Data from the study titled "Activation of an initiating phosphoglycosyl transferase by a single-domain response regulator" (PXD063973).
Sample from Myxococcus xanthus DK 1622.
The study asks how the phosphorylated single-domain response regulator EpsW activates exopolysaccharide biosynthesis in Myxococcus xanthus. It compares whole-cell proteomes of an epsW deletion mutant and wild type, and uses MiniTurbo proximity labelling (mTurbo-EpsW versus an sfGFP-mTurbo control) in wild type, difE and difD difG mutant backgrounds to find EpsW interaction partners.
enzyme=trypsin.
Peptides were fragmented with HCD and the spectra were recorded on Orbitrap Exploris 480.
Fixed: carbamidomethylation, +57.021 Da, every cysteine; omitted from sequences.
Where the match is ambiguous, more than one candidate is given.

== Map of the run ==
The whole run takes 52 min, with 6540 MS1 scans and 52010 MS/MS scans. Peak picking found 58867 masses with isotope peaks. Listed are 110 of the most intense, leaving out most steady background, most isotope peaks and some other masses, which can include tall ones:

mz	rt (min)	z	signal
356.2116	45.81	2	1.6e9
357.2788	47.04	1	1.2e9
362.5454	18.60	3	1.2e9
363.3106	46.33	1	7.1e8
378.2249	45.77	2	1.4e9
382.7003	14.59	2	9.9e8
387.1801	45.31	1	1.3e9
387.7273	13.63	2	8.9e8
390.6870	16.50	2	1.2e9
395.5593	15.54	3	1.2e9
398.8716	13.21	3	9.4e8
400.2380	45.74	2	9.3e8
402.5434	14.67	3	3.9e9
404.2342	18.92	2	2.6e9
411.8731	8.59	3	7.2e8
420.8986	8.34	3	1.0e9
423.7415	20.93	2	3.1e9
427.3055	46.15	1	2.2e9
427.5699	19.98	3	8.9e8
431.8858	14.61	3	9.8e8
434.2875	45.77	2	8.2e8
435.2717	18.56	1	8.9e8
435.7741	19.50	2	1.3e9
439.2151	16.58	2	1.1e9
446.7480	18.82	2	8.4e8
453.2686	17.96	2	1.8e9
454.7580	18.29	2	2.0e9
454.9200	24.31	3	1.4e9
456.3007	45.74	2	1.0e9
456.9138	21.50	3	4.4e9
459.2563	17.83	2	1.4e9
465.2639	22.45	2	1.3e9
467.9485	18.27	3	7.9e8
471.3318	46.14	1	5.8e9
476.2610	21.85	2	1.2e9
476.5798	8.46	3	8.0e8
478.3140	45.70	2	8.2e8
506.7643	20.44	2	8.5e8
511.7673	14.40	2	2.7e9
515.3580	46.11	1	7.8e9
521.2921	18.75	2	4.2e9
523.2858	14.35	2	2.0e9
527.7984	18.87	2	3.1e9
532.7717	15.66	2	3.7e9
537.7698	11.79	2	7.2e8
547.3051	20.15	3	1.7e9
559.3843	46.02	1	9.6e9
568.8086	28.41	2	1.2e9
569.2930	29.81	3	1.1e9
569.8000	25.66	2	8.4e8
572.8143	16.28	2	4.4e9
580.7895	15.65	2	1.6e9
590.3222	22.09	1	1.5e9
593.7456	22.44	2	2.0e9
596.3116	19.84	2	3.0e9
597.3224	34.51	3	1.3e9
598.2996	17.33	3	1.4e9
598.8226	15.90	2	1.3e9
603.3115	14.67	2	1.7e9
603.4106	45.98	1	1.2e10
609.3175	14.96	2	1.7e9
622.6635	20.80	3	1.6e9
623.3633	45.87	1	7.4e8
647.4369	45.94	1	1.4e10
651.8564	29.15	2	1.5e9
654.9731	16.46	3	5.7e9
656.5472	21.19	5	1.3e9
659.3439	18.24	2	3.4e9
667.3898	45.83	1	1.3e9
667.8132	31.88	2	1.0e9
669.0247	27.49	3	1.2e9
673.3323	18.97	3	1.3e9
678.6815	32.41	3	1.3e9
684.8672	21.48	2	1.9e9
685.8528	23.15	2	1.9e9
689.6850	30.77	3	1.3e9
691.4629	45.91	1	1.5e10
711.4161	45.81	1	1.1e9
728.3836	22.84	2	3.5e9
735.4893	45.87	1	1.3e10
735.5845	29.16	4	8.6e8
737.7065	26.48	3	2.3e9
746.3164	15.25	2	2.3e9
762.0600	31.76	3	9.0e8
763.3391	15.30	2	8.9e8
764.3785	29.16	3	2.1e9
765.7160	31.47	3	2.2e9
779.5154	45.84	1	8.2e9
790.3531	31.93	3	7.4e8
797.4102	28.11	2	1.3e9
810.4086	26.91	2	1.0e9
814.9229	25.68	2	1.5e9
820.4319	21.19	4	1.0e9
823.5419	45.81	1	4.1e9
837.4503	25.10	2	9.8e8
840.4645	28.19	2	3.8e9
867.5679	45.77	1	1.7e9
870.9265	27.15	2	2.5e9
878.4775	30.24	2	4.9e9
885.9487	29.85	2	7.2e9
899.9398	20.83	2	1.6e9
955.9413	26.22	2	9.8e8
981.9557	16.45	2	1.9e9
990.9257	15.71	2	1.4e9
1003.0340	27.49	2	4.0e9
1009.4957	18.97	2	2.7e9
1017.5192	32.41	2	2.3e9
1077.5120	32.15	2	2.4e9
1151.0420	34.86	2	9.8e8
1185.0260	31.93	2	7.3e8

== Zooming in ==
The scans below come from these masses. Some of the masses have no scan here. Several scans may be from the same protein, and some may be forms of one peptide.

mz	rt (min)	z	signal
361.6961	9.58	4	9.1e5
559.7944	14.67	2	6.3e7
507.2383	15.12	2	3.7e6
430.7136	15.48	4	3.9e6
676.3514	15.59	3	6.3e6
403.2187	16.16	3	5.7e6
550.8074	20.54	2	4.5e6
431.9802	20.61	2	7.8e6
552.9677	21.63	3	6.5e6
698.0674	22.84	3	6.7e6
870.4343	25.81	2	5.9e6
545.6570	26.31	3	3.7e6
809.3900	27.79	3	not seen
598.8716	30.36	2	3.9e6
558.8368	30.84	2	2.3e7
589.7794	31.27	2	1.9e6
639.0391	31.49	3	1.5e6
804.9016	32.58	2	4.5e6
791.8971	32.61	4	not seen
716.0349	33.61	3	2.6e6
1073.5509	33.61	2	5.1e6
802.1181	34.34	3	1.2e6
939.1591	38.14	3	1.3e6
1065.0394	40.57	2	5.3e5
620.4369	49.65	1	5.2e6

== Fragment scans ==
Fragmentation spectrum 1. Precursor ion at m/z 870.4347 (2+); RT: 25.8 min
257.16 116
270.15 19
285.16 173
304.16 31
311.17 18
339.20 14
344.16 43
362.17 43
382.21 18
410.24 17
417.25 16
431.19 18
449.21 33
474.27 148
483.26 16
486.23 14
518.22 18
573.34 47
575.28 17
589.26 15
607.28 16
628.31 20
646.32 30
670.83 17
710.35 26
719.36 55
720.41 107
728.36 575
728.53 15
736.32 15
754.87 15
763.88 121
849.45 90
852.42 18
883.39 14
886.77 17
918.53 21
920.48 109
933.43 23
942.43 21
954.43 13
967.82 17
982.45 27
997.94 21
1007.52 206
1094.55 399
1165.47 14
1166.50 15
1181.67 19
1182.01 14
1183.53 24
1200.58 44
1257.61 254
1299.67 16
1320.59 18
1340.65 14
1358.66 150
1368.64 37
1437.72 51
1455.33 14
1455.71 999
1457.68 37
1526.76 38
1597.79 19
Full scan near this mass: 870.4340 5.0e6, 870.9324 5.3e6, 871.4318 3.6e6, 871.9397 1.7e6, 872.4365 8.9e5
Interpretation: AAAAPTYSSAEFVGLER
Estimated probability: 99%
Protein: DnaJ domain protein (MXAN_6013, Q1CZM5)
Marked peaks: 257.16 (a4), 270.15 (int APT), 285.16 (b4), 304.16 (y2), 311.17 (int AAAP), 344.16 (int PTY-H2O), 362.17 (int PTY), 382.21 (b5), 417.25 (y3), 449.21 (int PTYS), 474.27 (y4), 483.26 (b6), 573.34 (y5), 607.28 (int PTYSSA), 628.31 (b7-H2O), 646.32 (b7), 670.83 (y12-H2O²⁺), 719.36 (y13-H2O²⁺), 720.41 (y6), 728.36 (y13²⁺), 754.87 (y14-H2O²⁺), 763.88 (y14²⁺), 849.45 (y7), 920.48 (y8), 1007.52 (y9), 1094.55 (y10), 1257.61 (y11), 1340.65 (y12-H2O), 1358.66 (y12), 1455.71 (y13), 1526.76 (y14), 1597.79 (y15)

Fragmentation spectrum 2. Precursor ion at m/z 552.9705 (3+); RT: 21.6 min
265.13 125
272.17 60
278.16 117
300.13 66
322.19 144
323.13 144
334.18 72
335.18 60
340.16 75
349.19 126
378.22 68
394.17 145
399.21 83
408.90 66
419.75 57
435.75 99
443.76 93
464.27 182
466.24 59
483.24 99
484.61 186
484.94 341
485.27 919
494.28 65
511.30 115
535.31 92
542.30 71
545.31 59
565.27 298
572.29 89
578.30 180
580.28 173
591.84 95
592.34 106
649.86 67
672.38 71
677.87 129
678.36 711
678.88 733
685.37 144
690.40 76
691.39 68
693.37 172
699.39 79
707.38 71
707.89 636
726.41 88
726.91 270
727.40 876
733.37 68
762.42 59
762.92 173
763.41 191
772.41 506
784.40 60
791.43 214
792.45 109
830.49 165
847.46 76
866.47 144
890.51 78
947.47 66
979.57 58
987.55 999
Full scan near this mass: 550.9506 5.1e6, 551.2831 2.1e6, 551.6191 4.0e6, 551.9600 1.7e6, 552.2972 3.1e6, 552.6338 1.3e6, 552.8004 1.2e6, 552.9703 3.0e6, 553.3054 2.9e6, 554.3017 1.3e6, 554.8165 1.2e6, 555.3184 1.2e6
Interpretation: IEANNKPVILTDAMK
Estimated probability: 99%
Protein: JmjC domain-containing protein (MXAN_3626, Q1D6B0)
Marked peaks: 278.16 (y2), 300.13 (int ANN), 349.19 (y3), 485.27 (y9-H2O²⁺), 494.28 (y9²⁺), 565.27 (y5), 672.38 (y12²⁺), 699.39 (y13-NH3²⁺), 707.89 (y13²⁺), 763.41 (y14-H2O²⁺), 772.41 (y14²⁺), 791.43 (y7), 866.47 (b8), 890.51 (y8), 979.57 (b9), 987.55 (y9)

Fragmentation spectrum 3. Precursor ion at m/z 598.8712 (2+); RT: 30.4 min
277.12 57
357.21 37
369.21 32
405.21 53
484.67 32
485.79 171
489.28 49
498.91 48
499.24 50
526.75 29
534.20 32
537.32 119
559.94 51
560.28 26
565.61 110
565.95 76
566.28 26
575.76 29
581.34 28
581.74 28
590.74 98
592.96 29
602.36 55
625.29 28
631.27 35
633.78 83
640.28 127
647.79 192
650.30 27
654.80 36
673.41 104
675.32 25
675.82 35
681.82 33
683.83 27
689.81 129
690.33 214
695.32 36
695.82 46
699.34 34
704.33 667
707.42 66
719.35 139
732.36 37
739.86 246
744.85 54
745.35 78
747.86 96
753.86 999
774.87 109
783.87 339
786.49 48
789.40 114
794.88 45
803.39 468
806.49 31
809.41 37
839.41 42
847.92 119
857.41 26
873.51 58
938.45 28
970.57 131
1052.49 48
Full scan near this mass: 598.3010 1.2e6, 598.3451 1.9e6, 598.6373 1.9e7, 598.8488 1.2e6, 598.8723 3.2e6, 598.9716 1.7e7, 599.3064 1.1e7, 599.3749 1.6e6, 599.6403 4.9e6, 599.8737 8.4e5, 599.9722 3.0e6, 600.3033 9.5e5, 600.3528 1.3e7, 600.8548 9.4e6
Interpretation: LIPSIALSAVGR
Estimated probability: 90%
Protein: JmjC domain-containing protein (MXAN_3626, Q1D6B0)
Marked peaks: 485.79 (y10²⁺), 489.28 (y5), 602.36 (y6), 673.41 (y7), 786.49 (y8), 873.51 (y9), 970.57 (y10)

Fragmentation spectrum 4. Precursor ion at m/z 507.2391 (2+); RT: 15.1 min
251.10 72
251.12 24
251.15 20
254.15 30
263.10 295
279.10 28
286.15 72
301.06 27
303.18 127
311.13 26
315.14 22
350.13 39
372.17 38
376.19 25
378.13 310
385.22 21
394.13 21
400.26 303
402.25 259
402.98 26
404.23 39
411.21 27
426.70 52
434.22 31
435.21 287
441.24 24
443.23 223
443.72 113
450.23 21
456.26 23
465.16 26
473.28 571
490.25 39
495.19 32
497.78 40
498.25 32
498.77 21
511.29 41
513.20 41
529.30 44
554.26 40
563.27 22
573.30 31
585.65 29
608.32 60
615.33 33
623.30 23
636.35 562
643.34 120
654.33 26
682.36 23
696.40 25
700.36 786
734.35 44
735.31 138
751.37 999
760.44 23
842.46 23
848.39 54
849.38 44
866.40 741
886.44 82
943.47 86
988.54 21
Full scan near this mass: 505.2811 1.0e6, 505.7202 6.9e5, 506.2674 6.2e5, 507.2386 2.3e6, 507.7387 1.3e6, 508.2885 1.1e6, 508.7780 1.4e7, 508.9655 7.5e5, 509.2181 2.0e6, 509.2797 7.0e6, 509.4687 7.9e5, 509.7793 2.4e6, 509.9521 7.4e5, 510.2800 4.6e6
Interpretation: FDDYAVQR
Estimated probability: 99%
Protein: JmjC domain-containing protein (MXAN_3626, Q1D6B0)
Marked peaks: 251.10 (int DY-CO), 263.10 (b2), 279.10 (int DY), 286.15 (y2-NH3), 303.18 (y2), 350.13 (a3), 376.19 (y6²⁺), 378.13 (b3), 385.22 (y3-NH3), 394.13 (int DDY), 402.25 (y3), 456.26 (y4-NH3), 465.16 (int DDYA), 473.28 (y4), 636.35 (y5), 734.35 (y6-NH3), 751.37 (y6), 848.39 (y7-H2O), 866.40 (y7)

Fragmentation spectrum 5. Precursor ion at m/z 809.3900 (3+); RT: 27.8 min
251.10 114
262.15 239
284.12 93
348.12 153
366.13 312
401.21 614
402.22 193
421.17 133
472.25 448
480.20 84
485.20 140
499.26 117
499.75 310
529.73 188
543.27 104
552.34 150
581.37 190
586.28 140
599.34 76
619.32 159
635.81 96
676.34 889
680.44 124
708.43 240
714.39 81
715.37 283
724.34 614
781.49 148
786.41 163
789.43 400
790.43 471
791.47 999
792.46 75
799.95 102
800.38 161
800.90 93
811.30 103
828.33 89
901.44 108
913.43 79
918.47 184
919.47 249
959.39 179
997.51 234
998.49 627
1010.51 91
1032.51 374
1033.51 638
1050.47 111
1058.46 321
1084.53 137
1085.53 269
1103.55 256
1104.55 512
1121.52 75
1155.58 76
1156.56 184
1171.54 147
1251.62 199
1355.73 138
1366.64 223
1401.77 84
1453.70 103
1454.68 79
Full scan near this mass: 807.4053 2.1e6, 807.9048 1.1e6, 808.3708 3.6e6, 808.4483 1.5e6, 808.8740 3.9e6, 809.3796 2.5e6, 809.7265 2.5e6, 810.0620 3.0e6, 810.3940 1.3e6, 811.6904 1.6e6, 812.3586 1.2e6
Interpretation: ADDACGQLQVIVASPDAPTN[Deamidated]GLGR
Estimated probability: 80%
Protein: Uncharacterized protein (MXAN_7212, Q1CW98), if the peptide is right
Marked peaks: 284.12 (int PDA), 499.75 (y10²⁺), 543.27 (y11²⁺), 619.32 (y13-H2O²⁺), 676.34 (y14-NH3²⁺), 715.37 (y7), 786.41 (y8), 789.43 (y16-H2O²⁺), 901.44 (y9), 959.39 (b9), 998.49 (y10), 1058.46 (b10), 1085.53 (y11), 1156.56 (y12), 1171.54 (b11)

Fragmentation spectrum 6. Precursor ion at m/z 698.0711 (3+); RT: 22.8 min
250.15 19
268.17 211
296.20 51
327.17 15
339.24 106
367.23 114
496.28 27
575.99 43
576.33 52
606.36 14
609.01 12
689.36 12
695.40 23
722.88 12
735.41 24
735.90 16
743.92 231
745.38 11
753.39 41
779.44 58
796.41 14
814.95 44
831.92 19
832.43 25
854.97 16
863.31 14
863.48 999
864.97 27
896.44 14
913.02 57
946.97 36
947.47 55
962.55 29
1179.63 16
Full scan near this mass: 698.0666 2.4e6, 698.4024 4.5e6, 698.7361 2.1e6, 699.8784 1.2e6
Interpretation: APVVPAAPPPRPVQAAPVMAR
Estimated probability: 90%
Protein: DnaJ domain protein (MXAN_6013, Q1CZM5)
Marked peaks: 250.15 (b3-H2O), 268.17 (b3), 296.20 (int PVV), 339.24 (a4), 367.23 (b4), 606.36 (b7), 609.01 (y18³⁺), 695.40 (y13²⁺), 735.41 (y14-NH3²⁺), 743.92 (y14²⁺), 779.44 (y15²⁺), 814.95 (y16²⁺), 854.97 (y17-NH3²⁺), 863.48 (y17²⁺), 913.02 (y18²⁺), 962.55 (y19²⁺)

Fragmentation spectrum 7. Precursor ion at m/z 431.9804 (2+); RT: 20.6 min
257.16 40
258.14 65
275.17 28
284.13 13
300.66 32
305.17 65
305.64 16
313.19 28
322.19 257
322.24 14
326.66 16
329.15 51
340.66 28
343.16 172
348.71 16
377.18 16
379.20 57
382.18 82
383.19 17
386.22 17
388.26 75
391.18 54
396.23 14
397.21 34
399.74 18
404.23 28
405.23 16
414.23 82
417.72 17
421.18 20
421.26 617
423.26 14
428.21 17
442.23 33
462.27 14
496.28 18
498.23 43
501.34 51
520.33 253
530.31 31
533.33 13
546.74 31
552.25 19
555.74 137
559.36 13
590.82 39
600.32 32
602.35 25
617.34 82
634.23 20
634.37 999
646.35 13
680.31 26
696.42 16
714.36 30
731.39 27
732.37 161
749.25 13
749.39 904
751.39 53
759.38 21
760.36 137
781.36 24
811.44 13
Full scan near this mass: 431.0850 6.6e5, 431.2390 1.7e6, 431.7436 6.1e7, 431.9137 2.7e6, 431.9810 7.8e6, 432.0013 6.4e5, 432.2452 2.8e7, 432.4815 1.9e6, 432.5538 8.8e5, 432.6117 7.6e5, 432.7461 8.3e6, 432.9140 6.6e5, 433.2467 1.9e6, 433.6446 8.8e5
Interpretation: none found
Part of the spectrum fits: LDNVVFR/2 at m/z 431.74, with 322.19 (y2), 343.16 (b3), 421.26 (y3), 442.23 (b4), 520.33 (y4), 634.37 (y5), 749.39 (y6)

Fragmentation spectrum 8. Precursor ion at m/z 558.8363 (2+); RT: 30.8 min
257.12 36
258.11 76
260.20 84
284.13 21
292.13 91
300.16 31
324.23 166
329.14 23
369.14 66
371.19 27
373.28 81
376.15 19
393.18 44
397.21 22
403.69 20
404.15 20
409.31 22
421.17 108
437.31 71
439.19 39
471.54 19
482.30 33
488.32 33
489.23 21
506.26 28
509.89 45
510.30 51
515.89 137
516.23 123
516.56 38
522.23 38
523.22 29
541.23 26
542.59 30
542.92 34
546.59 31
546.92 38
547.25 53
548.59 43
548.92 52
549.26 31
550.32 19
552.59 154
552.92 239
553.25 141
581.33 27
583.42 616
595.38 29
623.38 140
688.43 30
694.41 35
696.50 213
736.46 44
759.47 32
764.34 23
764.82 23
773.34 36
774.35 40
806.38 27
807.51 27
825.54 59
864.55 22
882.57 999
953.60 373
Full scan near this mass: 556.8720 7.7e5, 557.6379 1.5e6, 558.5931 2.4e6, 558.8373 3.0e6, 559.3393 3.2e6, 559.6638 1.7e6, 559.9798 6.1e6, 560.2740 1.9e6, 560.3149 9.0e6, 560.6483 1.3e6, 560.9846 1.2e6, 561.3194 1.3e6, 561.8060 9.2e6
Interpretation: YAGEIPLILK
Estimated probability: 99%
Protein: fructose-bisphosphate aldolase (MXAN_3743, Q1D5Z8)
Marked peaks: 258.11 (int AGE), 260.20 (y2), 292.13 (b3), 300.16 (int GEI), 324.23 (int IPL), 371.19 (int AGEI), 373.28 (y3), 393.18 (a4), 397.21 (int GEIP), 421.17 (b4), 437.31 (int IPLI), 550.32 (p-NH3²⁺), 583.42 (y5), 696.50 (y6), 825.54 (y7), 864.55 (y8-H2O), 882.57 (y8), 953.60 (y9)

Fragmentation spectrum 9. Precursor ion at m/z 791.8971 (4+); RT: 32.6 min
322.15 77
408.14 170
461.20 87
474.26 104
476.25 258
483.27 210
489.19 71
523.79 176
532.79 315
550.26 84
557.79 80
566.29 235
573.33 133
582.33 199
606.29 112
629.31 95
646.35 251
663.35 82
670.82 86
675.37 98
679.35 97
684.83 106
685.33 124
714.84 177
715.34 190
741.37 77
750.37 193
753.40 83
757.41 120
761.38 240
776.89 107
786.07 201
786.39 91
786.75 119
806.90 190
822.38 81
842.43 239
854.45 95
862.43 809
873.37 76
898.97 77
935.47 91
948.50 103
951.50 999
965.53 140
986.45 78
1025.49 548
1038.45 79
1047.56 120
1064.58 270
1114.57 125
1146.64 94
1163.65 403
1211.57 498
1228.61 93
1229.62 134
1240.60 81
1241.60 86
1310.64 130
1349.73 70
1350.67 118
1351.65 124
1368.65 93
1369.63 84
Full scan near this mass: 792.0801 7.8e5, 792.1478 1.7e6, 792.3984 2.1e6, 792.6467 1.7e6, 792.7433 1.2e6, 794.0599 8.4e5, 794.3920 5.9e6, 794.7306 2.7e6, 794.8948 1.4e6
Interpretation: EDYVPSHVELAQLALAAENYPTAEQHLR
Estimated probability: 90%
Protein: Adventurous gliding motility protein AglT (aglT, Q1D2U6)
Marked peaks: 322.15 (int PSH), 408.14 (b3), 476.25 (y8²⁺), 489.19 (b4-H2O), 550.26 (int PSHVE), 557.79 (y9²⁺), 606.29 (y10-NH3²⁺), 663.35 (int PSHVEL), 670.82 (y11-NH3²⁺), 684.83 (b12²⁺), 685.33 (b12²⁺ M+1), 714.84 (y12²⁺), 715.34 (y12²⁺ M+1), 741.37 (b13²⁺), 750.37 (y13²⁺), 753.40 (y6), 776.89 (b14²⁺), 806.90 (y14²⁺), 842.43 (y15²⁺), 854.45 (y7), 898.97 (y16²⁺), 951.50 (y8), 1038.45 (b9-H2O), 1114.57 (y9), 1211.57 (y10-NH3), 1228.61 (y10), 1229.62 (y10 M+1), 1240.60 (b11), 1241.60 (b11 M+1), 1368.65 (b12)
Probably co-isolated: QAQLRPGDVVVWYTDGLTEAR/3 at m/z 792.08, with 646.35 (y6), 761.38 (y7), 862.43 (y8), 1025.49 (y9), 1163.65 (b11), 1310.64 (y11), 1349.73 (b12)

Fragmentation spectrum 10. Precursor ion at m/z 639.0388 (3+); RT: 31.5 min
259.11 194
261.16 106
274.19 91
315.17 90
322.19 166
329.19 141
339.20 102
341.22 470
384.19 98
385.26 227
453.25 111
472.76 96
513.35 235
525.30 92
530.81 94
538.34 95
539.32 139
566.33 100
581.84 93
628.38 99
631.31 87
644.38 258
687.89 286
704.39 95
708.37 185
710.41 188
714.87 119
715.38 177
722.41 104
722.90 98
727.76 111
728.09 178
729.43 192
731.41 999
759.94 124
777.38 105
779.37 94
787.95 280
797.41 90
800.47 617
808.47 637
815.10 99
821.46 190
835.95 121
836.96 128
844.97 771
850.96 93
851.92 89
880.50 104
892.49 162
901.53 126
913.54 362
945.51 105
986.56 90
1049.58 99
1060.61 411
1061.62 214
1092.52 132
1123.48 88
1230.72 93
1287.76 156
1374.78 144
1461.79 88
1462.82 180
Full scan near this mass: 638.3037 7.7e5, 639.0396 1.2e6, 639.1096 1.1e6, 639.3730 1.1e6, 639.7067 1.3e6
Interpretation: IINLSSGGLFIATDKPLR
Estimated probability: 99%
Protein: DnaJ domain protein (MXAN_6013, Q1CZM5)
Marked peaks: 261.16 (int LF), 315.17 (int NLS), 341.22 (b3), 385.26 (y3), 513.35 (y4), 530.81 (y9²⁺), 628.38 (y5), 644.38 (y12²⁺), 687.89 (y13²⁺), 722.41 (y14-H2O²⁺), 722.90 (y14-NH3²⁺), 729.43 (y6), 731.41 (y14²⁺), 787.95 (y15²⁺), 800.47 (y7), 844.97 (y16²⁺), 901.53 (y17²⁺), 913.54 (y8), 1060.61 (y9), 1230.72 (y11), 1287.76 (y12), 1374.78 (y13), 1461.79 (y14)

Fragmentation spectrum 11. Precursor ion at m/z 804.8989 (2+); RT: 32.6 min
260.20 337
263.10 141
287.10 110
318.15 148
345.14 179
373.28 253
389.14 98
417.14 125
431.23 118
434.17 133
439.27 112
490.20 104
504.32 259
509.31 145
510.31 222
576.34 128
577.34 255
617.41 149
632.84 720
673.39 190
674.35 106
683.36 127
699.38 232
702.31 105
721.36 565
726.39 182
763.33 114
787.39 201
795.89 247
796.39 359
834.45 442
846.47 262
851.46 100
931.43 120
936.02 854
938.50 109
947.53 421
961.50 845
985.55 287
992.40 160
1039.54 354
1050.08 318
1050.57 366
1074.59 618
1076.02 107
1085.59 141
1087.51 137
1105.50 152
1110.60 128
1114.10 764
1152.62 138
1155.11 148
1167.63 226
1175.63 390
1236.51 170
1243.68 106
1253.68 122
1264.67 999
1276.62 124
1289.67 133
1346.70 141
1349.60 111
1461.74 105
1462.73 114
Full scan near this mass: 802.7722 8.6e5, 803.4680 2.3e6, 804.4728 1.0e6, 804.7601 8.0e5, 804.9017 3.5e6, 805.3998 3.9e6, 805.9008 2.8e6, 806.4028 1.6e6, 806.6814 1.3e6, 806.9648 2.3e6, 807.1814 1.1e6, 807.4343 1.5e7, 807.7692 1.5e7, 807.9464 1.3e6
Interpretation: GGETPGYLIGNDLFR
Estimated probability: 90%
Protein: JmjC domain-containing protein (MXAN_3626, Q1D6B0)
Marked peaks: 287.10 (int GND), 318.15 (int PGY), 345.14 (b4), 431.23 (int PGYL), 632.84 (y11²⁺), 683.36 (y12²⁺), 721.36 (y6), 795.89 (p-H2O²⁺), 796.39 (p-NH3²⁺), 834.45 (y7), 947.53 (y8), 1110.60 (y9), 1264.67 (y11)
Probably co-isolated: ASPTTITSFLVSETR/2 at m/z 805.42, with 851.46 (y7), 938.50 (y8), 1039.54 (y9), 1152.62 (y10), 1253.68 (y11)

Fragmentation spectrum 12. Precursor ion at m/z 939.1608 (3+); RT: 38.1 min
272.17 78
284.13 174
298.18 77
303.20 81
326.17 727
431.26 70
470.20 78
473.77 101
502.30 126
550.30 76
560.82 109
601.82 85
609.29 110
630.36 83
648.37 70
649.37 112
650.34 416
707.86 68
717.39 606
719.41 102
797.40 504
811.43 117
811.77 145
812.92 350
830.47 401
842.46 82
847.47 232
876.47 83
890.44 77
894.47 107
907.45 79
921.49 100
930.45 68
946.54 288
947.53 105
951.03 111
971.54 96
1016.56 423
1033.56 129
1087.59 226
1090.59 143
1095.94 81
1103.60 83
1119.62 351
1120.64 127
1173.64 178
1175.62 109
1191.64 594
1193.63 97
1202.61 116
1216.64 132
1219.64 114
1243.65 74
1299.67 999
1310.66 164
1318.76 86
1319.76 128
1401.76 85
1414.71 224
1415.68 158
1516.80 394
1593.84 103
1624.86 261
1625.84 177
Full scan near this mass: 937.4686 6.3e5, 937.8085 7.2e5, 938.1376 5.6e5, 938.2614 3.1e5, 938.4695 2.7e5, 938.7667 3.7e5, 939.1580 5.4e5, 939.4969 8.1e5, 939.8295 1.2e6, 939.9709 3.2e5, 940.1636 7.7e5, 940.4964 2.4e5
Interpretation: SPLPGPVAQVSGTPLDPDAWLSQAQGVK
Estimated probability: 99%
Protein: NAD dependent epimerase/dehydratase family protein (MXAN_1674, Q1DBP7)
Marked peaks: 284.13 (int PDA), 298.18 (b3), 303.20 (y3), 326.17 (int PLD), 431.26 (y4), 470.20 (int PDAW), 502.30 (y5), 550.30 (int PGPVAQ), 601.82 (y11²⁺), 630.36 (y6), 648.37 (b7), 650.34 (y12²⁺), 707.86 (y13²⁺), 717.39 (y7), 719.41 (b8), 812.92 (y15²⁺), 830.47 (y8), 847.47 (b9), 946.54 (b10), 1016.56 (y9), 1033.56 (b11), 1087.59 (y10), 1090.59 (b12), 1173.64 (b13-H2O), 1191.64 (b13), 1202.61 (y11), 1299.67 (y12), 1401.76 (b15), 1414.71 (y13), 1516.80 (b16), 1624.86 (y15)

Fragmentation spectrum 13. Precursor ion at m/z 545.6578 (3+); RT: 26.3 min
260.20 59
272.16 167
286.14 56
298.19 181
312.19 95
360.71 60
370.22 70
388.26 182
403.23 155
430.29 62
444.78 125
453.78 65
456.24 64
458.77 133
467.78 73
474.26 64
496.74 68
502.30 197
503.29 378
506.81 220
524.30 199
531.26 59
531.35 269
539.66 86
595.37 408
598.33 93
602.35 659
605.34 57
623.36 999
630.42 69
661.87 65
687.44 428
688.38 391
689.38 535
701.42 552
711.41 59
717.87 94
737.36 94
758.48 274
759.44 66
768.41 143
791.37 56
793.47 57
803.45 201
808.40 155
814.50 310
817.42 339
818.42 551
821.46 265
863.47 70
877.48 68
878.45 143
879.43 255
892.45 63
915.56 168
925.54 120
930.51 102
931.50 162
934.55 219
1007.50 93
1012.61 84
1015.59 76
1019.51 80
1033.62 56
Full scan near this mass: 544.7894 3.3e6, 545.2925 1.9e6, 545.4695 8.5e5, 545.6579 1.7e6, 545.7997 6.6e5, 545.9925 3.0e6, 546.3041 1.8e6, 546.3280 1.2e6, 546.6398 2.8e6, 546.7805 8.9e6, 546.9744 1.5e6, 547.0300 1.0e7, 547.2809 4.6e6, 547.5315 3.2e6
Interpretation: VNRPGVPTLVVDGLAK
Estimated probability: 99%
Protein: NAD dependent epimerase/dehydratase family protein (MXAN_1674, Q1DBP7)
Marked peaks: 286.14 (int DGL), 312.19 (b6²⁺), 360.71 (b7²⁺), 370.22 (b3), 388.26 (y4), 458.77 (b9-H2O²⁺), 467.78 (b9²⁺), 503.29 (y5), 506.81 (y10²⁺), 524.30 (b5), 539.66 (p-H2O³⁺), 595.37 (a6), 602.35 (y6), 605.34 (b6-H2O), 623.36 (b6), 701.42 (y7), 759.44 (y15-H2O²⁺), 793.47 (a8), 803.45 (b8-H2O), 814.50 (y8), 821.46 (b8), 915.56 (y9), 934.55 (b9), 1012.61 (y10), 1015.59 (b10-H2O), 1033.62 (b10)
Probably co-isolated: TNVGHLDAAAGVTGLLK/3 at m/z 546.31, with 260.20 (y2), 531.35 (y5), 630.42 (y6), 687.44 (y7), 737.36 (b7), 758.48 (y8), 808.40 (b8), 1007.50 (b11)

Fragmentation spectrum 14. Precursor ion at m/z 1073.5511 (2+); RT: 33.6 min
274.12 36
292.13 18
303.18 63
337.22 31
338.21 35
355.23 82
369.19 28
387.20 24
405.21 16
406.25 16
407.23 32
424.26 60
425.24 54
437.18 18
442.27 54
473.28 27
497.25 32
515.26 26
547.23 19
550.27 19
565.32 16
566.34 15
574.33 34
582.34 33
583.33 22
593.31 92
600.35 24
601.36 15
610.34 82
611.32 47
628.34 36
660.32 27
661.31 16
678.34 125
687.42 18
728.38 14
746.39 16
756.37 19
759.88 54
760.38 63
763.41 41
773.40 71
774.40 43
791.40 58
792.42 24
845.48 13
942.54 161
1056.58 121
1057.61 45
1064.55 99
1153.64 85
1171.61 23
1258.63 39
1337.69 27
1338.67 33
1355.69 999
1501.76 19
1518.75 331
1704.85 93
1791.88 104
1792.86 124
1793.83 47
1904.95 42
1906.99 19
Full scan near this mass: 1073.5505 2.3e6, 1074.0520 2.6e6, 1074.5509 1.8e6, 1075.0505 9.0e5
Interpretation: QILSWYPSDNPGTLTNLAR
Estimated probability: 99%
Protein: fructose-bisphosphate aldolase (MXAN_3743, Q1D5Z8)
Marked peaks: 274.12 (int SW), 337.22 (b3-H2O), 338.21 (b3-NH3), 355.23 (b3), 369.19 (int LSW-H2O), 387.20 (int LSW), 424.26 (b4-H2O), 425.24 (b4-NH3), 437.18 (int SWY), 442.27 (b4), 473.28 (y4), 550.27 (int LSWY), 574.33 (y5), 600.35 (a5), 610.34 (b5-H2O), 611.32 (b5-NH3), 628.34 (b5), 678.34 (y13²⁺), 687.42 (y6), 759.88 (y14²⁺), 760.38 (y14²⁺ M+1), 763.41 (a6), 773.40 (b6-H2O), 791.40 (b6), 845.48 (y8), 942.54 (y9), 1056.58 (y10), 1064.55 (p-H2O²⁺), 1171.61 (y11), 1258.63 (y12), 1337.69 (y13-H2O), 1338.67 (y13-NH3), 1355.69 (y13), 1518.75 (y14), 1704.85 (y15), 1791.88 (y16), 1904.95 (y17)

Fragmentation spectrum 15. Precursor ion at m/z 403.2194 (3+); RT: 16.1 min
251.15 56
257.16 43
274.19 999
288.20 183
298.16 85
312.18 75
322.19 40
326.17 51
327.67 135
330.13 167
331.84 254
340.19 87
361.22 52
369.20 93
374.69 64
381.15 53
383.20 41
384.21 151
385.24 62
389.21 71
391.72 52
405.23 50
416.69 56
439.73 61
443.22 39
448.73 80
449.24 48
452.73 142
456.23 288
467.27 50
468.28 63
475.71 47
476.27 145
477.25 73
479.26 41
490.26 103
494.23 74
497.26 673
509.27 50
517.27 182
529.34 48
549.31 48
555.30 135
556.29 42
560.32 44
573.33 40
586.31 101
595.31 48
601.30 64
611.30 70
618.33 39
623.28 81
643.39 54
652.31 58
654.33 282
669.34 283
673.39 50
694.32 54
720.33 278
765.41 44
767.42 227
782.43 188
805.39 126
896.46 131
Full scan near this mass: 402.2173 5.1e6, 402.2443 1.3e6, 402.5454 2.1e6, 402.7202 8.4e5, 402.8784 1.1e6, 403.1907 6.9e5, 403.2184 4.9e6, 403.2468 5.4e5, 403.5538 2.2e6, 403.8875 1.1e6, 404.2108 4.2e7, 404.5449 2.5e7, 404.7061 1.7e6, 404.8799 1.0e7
Interpretation: TLPELHQDVR
Estimated probability: 99%
Protein: JmjC domain-containing protein (MXAN_3626, Q1D6B0)
Marked peaks: 257.16 (y2-NH3), 274.19 (y2), 327.67 (y5²⁺), 331.84 (y8³⁺), 340.19 (int LPE), 384.21 (y6²⁺), 389.21 (y3), 439.73 (y7-H2O²⁺), 448.73 (y7²⁺), 477.25 (int PELH), 494.23 (int LHQD), 497.26 (y8²⁺), 517.27 (y4), 654.33 (y5), 720.33 (int PELHQD), 767.42 (y6), 896.46 (y7)
Probably co-isolated: VDDVLNVSGHR/3 at m/z 404.21, with 312.18 (y2), 330.13 (b3), 369.20 (y3), 456.23 (y4), 555.30 (y5), 669.34 (y6), 782.43 (y7)

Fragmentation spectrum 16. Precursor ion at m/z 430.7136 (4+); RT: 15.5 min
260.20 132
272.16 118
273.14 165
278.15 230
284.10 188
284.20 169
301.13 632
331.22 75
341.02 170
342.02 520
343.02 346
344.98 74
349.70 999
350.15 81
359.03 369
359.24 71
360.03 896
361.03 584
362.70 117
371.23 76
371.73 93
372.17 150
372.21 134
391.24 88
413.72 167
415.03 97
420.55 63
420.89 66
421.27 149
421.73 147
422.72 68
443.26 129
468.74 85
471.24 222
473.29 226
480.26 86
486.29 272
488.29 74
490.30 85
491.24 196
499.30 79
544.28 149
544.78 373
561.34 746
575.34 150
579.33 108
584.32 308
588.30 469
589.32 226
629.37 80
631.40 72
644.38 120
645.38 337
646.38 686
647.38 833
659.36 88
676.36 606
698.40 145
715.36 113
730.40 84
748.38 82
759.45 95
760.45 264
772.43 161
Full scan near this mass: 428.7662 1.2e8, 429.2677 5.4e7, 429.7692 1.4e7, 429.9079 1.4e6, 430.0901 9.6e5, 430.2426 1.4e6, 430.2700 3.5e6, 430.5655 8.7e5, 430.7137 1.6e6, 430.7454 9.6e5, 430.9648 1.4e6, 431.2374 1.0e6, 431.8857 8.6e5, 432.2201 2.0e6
Interpretation: FTPDHVSPDTHPELK
Estimated probability: 90%
Protein: DnaJ domain protein (MXAN_6013, Q1CZM5)
Marked peaks: 260.20 (y2), 362.70 (y6²⁺), 371.23 (y3-H2O), 372.21 (y3-NH3), 420.55 (y11³⁺), 420.89 (y11³⁺ M+1), 468.74 (y8²⁺), 486.29 (y4), 491.24 (y13³⁺)

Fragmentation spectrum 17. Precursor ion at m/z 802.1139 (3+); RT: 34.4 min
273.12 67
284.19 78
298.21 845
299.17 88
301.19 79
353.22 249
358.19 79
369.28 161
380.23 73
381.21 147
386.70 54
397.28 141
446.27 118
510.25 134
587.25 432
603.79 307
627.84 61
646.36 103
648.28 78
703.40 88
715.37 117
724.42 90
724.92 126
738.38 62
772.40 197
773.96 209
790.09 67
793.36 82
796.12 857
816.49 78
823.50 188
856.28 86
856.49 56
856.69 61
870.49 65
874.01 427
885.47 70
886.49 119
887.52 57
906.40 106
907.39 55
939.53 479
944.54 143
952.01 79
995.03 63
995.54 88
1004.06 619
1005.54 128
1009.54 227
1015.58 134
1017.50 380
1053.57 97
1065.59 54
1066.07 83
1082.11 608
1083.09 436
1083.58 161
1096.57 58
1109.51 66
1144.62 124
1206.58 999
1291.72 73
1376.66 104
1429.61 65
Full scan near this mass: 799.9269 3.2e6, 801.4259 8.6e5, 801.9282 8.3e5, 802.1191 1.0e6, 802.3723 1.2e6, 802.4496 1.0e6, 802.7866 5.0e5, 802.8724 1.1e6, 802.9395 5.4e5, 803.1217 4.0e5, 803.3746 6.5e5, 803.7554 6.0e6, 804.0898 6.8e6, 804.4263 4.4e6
Interpretation: QLGVEMTVVRPPVLLGPGDTLGR
Estimated probability: 99%
Protein: NAD dependent epimerase/dehydratase family protein (MXAN_1674, Q1DBP7)
Marked peaks: 284.19 (int LLG), 299.17 (b3), 358.19 (y7²⁺), 380.23 (b4-H2O), 381.21 (b4-NH3), 386.70 (y8²⁺), 446.27 (y4), 510.25 (b5-NH3), 646.36 (y13²⁺), 715.37 (y7), 724.42 (y14²⁺), 724.92 (y14²⁺ M+1), 772.40 (y8), 773.96 (y15²⁺), 796.12 (p-H2O³⁺), 823.50 (y16²⁺), 874.01 (y17²⁺), 885.47 (y9), 939.53 (y18²⁺), 995.03 (y19-H2O²⁺), 995.54 (y19-NH3²⁺), 1004.06 (y19²⁺), 1053.57 (y20²⁺), 1082.11 (y21²⁺), 1096.57 (b10-NH3), 1291.72 (y13)
Probably co-isolated: IIAVPGEFFDVNPGK/2 at m/z 801.93, with 298.21 (b3), 301.19 (y3), 397.28 (b4), 1206.58 (y11)

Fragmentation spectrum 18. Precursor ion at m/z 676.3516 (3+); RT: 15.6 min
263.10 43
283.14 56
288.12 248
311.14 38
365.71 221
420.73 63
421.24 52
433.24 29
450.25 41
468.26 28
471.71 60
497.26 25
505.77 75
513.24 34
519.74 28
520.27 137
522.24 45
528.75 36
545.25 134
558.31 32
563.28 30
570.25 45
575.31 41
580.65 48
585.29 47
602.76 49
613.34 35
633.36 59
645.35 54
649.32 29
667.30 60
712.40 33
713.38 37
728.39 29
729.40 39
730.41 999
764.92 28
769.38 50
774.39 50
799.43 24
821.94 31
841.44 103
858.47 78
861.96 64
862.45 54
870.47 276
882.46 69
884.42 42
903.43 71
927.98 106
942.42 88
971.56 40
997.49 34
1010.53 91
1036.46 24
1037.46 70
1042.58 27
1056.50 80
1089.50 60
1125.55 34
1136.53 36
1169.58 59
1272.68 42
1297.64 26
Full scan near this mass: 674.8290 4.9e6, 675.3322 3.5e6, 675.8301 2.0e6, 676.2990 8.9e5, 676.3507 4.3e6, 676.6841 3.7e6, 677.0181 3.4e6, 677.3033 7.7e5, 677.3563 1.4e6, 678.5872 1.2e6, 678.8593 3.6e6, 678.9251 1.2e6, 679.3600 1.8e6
Interpretation: TADPNAGKTEALQPISNTAK
Estimated probability: 99%
Protein: Adventurous gliding motility protein AglT (aglT, Q1D2U6)
Marked peaks: 283.14 (int PNA), 288.12 (b3), 365.71 (y7²⁺), 420.73 (y8-H2O²⁺), 433.24 (y4), 468.26 (int PNAGK), 520.27 (y5), 528.75 (b11²⁺), 570.25 (b6), 580.65 (y17³⁺), 585.29 (b12²⁺), 633.36 (y6), 649.32 (b13²⁺), 712.40 (y7-H2O), 713.38 (y7-NH3), 729.40 (y14²⁺), 730.41 (y7), 764.92 (y15²⁺), 821.94 (y16²⁺), 841.44 (y8-NH3), 858.47 (y8), 861.96 (y17-NH3²⁺), 870.47 (y17²⁺), 927.98 (y18²⁺), 971.56 (y9), 1042.58 (y10), 1056.50 (b11), 1169.58 (b12), 1272.68 (y12), 1297.64 (b13)

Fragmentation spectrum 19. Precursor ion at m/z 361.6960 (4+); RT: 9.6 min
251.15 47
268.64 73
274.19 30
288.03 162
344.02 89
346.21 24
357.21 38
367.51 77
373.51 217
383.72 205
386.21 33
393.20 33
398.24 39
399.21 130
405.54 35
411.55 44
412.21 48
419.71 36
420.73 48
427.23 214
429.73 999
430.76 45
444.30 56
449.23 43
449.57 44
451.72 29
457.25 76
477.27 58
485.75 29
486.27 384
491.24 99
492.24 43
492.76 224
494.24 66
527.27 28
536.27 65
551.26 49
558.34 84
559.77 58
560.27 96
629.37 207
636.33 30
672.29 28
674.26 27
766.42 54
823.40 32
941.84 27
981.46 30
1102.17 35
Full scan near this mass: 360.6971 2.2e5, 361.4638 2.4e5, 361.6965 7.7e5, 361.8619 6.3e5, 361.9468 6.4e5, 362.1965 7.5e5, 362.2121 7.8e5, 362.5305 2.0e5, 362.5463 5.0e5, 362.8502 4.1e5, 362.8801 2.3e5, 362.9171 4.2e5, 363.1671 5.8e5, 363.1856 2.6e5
Interpretation: VLIHSAGMVHHSR
Estimated probability: 90%
Protein: NAD dependent epimerase/dehydratase family protein (MXAN_1674, Q1DBP7)
Marked peaks: 268.64 (y4²⁺), 373.51 (y10³⁺), 399.21 (y3), 412.21 (y7²⁺), 491.24 (y9²⁺), 536.27 (y4), 551.26 (y10-NH3²⁺), 559.77 (y10²⁺), 823.40 (y7), 981.46 (y9)

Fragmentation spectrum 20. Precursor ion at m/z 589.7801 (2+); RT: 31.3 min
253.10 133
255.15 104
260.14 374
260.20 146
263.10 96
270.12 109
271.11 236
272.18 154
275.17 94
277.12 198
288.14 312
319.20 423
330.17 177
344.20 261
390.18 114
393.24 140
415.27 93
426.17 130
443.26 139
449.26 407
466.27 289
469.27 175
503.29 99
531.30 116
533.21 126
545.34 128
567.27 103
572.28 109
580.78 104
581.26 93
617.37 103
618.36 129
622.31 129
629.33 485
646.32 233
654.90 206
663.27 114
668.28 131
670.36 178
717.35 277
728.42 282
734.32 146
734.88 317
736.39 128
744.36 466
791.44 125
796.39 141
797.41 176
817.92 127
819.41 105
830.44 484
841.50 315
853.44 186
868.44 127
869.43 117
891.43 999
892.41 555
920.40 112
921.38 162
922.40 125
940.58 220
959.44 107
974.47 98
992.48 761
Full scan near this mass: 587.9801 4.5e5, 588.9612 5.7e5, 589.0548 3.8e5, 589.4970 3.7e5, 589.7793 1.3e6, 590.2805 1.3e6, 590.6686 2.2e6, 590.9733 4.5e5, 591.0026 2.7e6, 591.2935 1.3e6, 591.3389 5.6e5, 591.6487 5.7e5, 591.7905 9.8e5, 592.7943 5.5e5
Interpretation: WTFDYFATK
Estimated probability: 99%
Protein: JmjC domain-containing protein (MXAN_3626, Q1D6B0)
Marked peaks: 260.14 (a2), 270.12 (b2-H2O), 288.14 (b2), 319.20 (y3), 426.17 (int FDY), 466.27 (y4), 580.78 (p-H2O²⁺), 581.26 (p-NH3²⁺), 629.33 (y5), 744.36 (y6), 891.43 (y7), 974.47 (y8-H2O), 992.48 (y8)
Probably co-isolated: KGPIFANIVLADEINR/3 at m/z 590.67, with 646.32 (y5), 717.35 (y6), 728.42 (b7), 830.44 (y7), 841.50 (b8)

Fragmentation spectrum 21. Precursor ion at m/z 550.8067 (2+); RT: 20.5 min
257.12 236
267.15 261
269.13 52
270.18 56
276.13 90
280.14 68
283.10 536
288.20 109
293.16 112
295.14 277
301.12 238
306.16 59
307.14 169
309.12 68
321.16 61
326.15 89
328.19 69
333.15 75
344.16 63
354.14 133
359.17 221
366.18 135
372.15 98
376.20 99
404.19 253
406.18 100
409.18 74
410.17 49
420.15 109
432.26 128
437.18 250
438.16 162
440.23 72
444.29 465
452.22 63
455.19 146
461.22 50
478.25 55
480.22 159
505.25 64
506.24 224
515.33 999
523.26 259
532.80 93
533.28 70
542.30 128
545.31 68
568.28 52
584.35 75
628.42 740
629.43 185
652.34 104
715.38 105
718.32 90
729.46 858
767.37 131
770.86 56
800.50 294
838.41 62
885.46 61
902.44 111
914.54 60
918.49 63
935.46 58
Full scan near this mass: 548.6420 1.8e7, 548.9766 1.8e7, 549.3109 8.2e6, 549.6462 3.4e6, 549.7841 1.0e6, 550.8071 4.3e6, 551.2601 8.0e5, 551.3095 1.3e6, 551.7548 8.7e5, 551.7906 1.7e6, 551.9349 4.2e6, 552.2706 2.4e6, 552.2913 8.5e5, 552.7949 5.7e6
Interpretation: EGNATIAGVIR
Estimated probability: 99%
Protein: Uncharacterized protein (MXAN_7212, Q1CW98)
Marked peaks: 270.18 (int GVI), 283.10 (b3-H2O), 288.20 (y2), 301.12 (b3), 344.16 (a4), 354.14 (b4-H2O), 372.15 (b4), 444.29 (y4), 455.19 (b5-H2O), 515.33 (y5), 542.30 (p-NH3²⁺), 568.28 (b6-H2O), 628.42 (y6), 729.46 (y7), 800.50 (y8), 914.54 (y9)
Probably co-isolated: AGDKLVMPADGYGVTR/3 at m/z 550.62, with 432.26 (y4), 584.35 (b6), 652.34 (y6), 715.38 (b7), 767.37 (y7), 838.41 (y8), 935.46 (y9)

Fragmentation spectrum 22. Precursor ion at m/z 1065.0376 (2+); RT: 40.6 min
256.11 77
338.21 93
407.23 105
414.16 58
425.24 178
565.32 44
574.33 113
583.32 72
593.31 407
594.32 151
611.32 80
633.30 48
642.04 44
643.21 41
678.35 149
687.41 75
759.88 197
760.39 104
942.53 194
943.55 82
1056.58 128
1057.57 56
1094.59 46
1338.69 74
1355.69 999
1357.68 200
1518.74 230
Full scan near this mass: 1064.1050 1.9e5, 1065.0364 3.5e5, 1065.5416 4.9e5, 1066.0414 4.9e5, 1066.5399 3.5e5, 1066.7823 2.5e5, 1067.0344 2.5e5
Against scan 14, this peptide measures about 17.03 Da lighter. Shared peaks include scan 14's y5, y6, y9, y10, y13, y13²⁺, y14 and y14²⁺. Moved by the same mass: scan 14's b3 to 338.21, b4 to 425.24, b5 to 611.32.
Interpretation: [Gln->pyro-Glu]-QILSWYPSDNPGTLTNLAR
Estimated probability: 90%
Protein: fructose-bisphosphate aldolase (MXAN_3743, Q1D5Z8)
Marked peaks: 338.21 (b3), 407.23 (b4-H2O), 414.16 (int PSDN), 425.24 (b4), 574.33 (y5), 583.32 (a5), 593.31 (b5-H2O), 611.32 (b5), 678.35 (y13²⁺), 687.41 (y6), 759.88 (y14²⁺), 942.53 (y9), 1056.58 (y10), 1338.69 (y13-NH3), 1355.69 (y13), 1518.74 (y14)

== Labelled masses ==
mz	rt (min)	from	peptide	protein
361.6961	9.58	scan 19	VLIHSAGMVHHSR	NAD dependent epimerase/dehydratase family protein (Q1DBP7)
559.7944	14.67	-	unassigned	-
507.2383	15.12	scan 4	FDDYAVQR	JmjC domain-containing protein (Q1D6B0)
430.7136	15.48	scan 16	FTPDHVSPDTHPELK	DnaJ domain protein (Q1CZM5)
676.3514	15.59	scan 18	TADPNAGKTEALQPISNTAK	aglT
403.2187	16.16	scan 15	TLPELHQDVR	JmjC domain-containing protein (Q1D6B0)
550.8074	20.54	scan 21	EGNATIAGVIR	Uncharacterized protein (Q1CW98)
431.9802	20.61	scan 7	unassigned	-
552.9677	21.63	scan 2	IEANNKPVILTDAMK	JmjC domain-containing protein (Q1D6B0)
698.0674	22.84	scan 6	APVVPAAPPPRPVQAAPVMAR	DnaJ domain protein (Q1CZM5)
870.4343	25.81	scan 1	AAAAPTYSSAEFVGLER	DnaJ domain protein (Q1CZM5)
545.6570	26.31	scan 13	VNRPGVPTLVVDGLAK	NAD dependent epimerase/dehydratase family protein (Q1DBP7)
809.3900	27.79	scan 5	ADDACGQLQVIVASPDAPTN[Deamidated]GLGR (uncertain)	Uncharacterized protein (Q1CW98), if the peptide is right
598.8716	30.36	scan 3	LIPSIALSAVGR	JmjC domain-containing protein (Q1D6B0)
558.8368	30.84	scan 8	YAGEIPLILK	fructose-bisphosphate aldolase (Q1D5Z8)
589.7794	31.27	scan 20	WTFDYFATK	JmjC domain-containing protein (Q1D6B0)
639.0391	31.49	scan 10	IINLSSGGLFIATDKPLR	DnaJ domain protein (Q1CZM5)
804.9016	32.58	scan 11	GGETPGYLIGNDLFR	JmjC domain-containing protein (Q1D6B0)
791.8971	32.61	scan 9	EDYVPSHVELAQLALAAENYPTAEQHLR	aglT
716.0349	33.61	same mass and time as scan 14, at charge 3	QILSWYPSDNPGTLTNLAR	fructose-bisphosphate aldolase (Q1D5Z8)
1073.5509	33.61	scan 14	QILSWYPSDNPGTLTNLAR	fructose-bisphosphate aldolase (Q1D5Z8)
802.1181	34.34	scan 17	QLGVEMTVVRPPVLLGPGDTLGR	NAD dependent epimerase/dehydratase family protein (Q1DBP7)
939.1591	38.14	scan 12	SPLPGPVAQVSGTPLDPDAWLSQAQGVK	NAD dependent epimerase/dehydratase family protein (Q1DBP7)
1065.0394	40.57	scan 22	[Gln->pyro-Glu]-QILSWYPSDNPGTLTNLAR	fructose-bisphosphate aldolase (Q1D5Z8)
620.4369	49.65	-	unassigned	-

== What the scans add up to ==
- Scans 1, 6, 10 and 16: 4 peptides of DnaJ domain protein (MXAN_6013, Q1CZM5). These scans cover residues 32-46, 101-121, 145-161 and 186-203 of its 271 residues.
- Scans 2, 3, 4, 11, 15 and 20: 6 peptides of JmjC domain-containing protein (MXAN_3626, Q1D6B0). These scans cover residues 30-44, 52-60, 103-135 and 263-274 of its 288 residues.
- Scans 8, 14 and 22: 2 peptides of fructose-bisphosphate aldolase (MXAN_3743, Q1D5Z8). These scans cover residues 26-44 and 112-121 of its 324 residues.
- Scans 9 and 18: 2 peptides of Adventurous gliding motility protein AglT (aglT, Q1D2U6). These scans cover residues 36-55 and 261-288 of its 478 residues.
- Scans 12, 13, 17 and 19: 4 peptides of NAD dependent epimerase/dehydratase family protein (MXAN_1674, Q1DBP7). These scans cover residues 38-78, 158-180 and 250-265 of its 329 residues.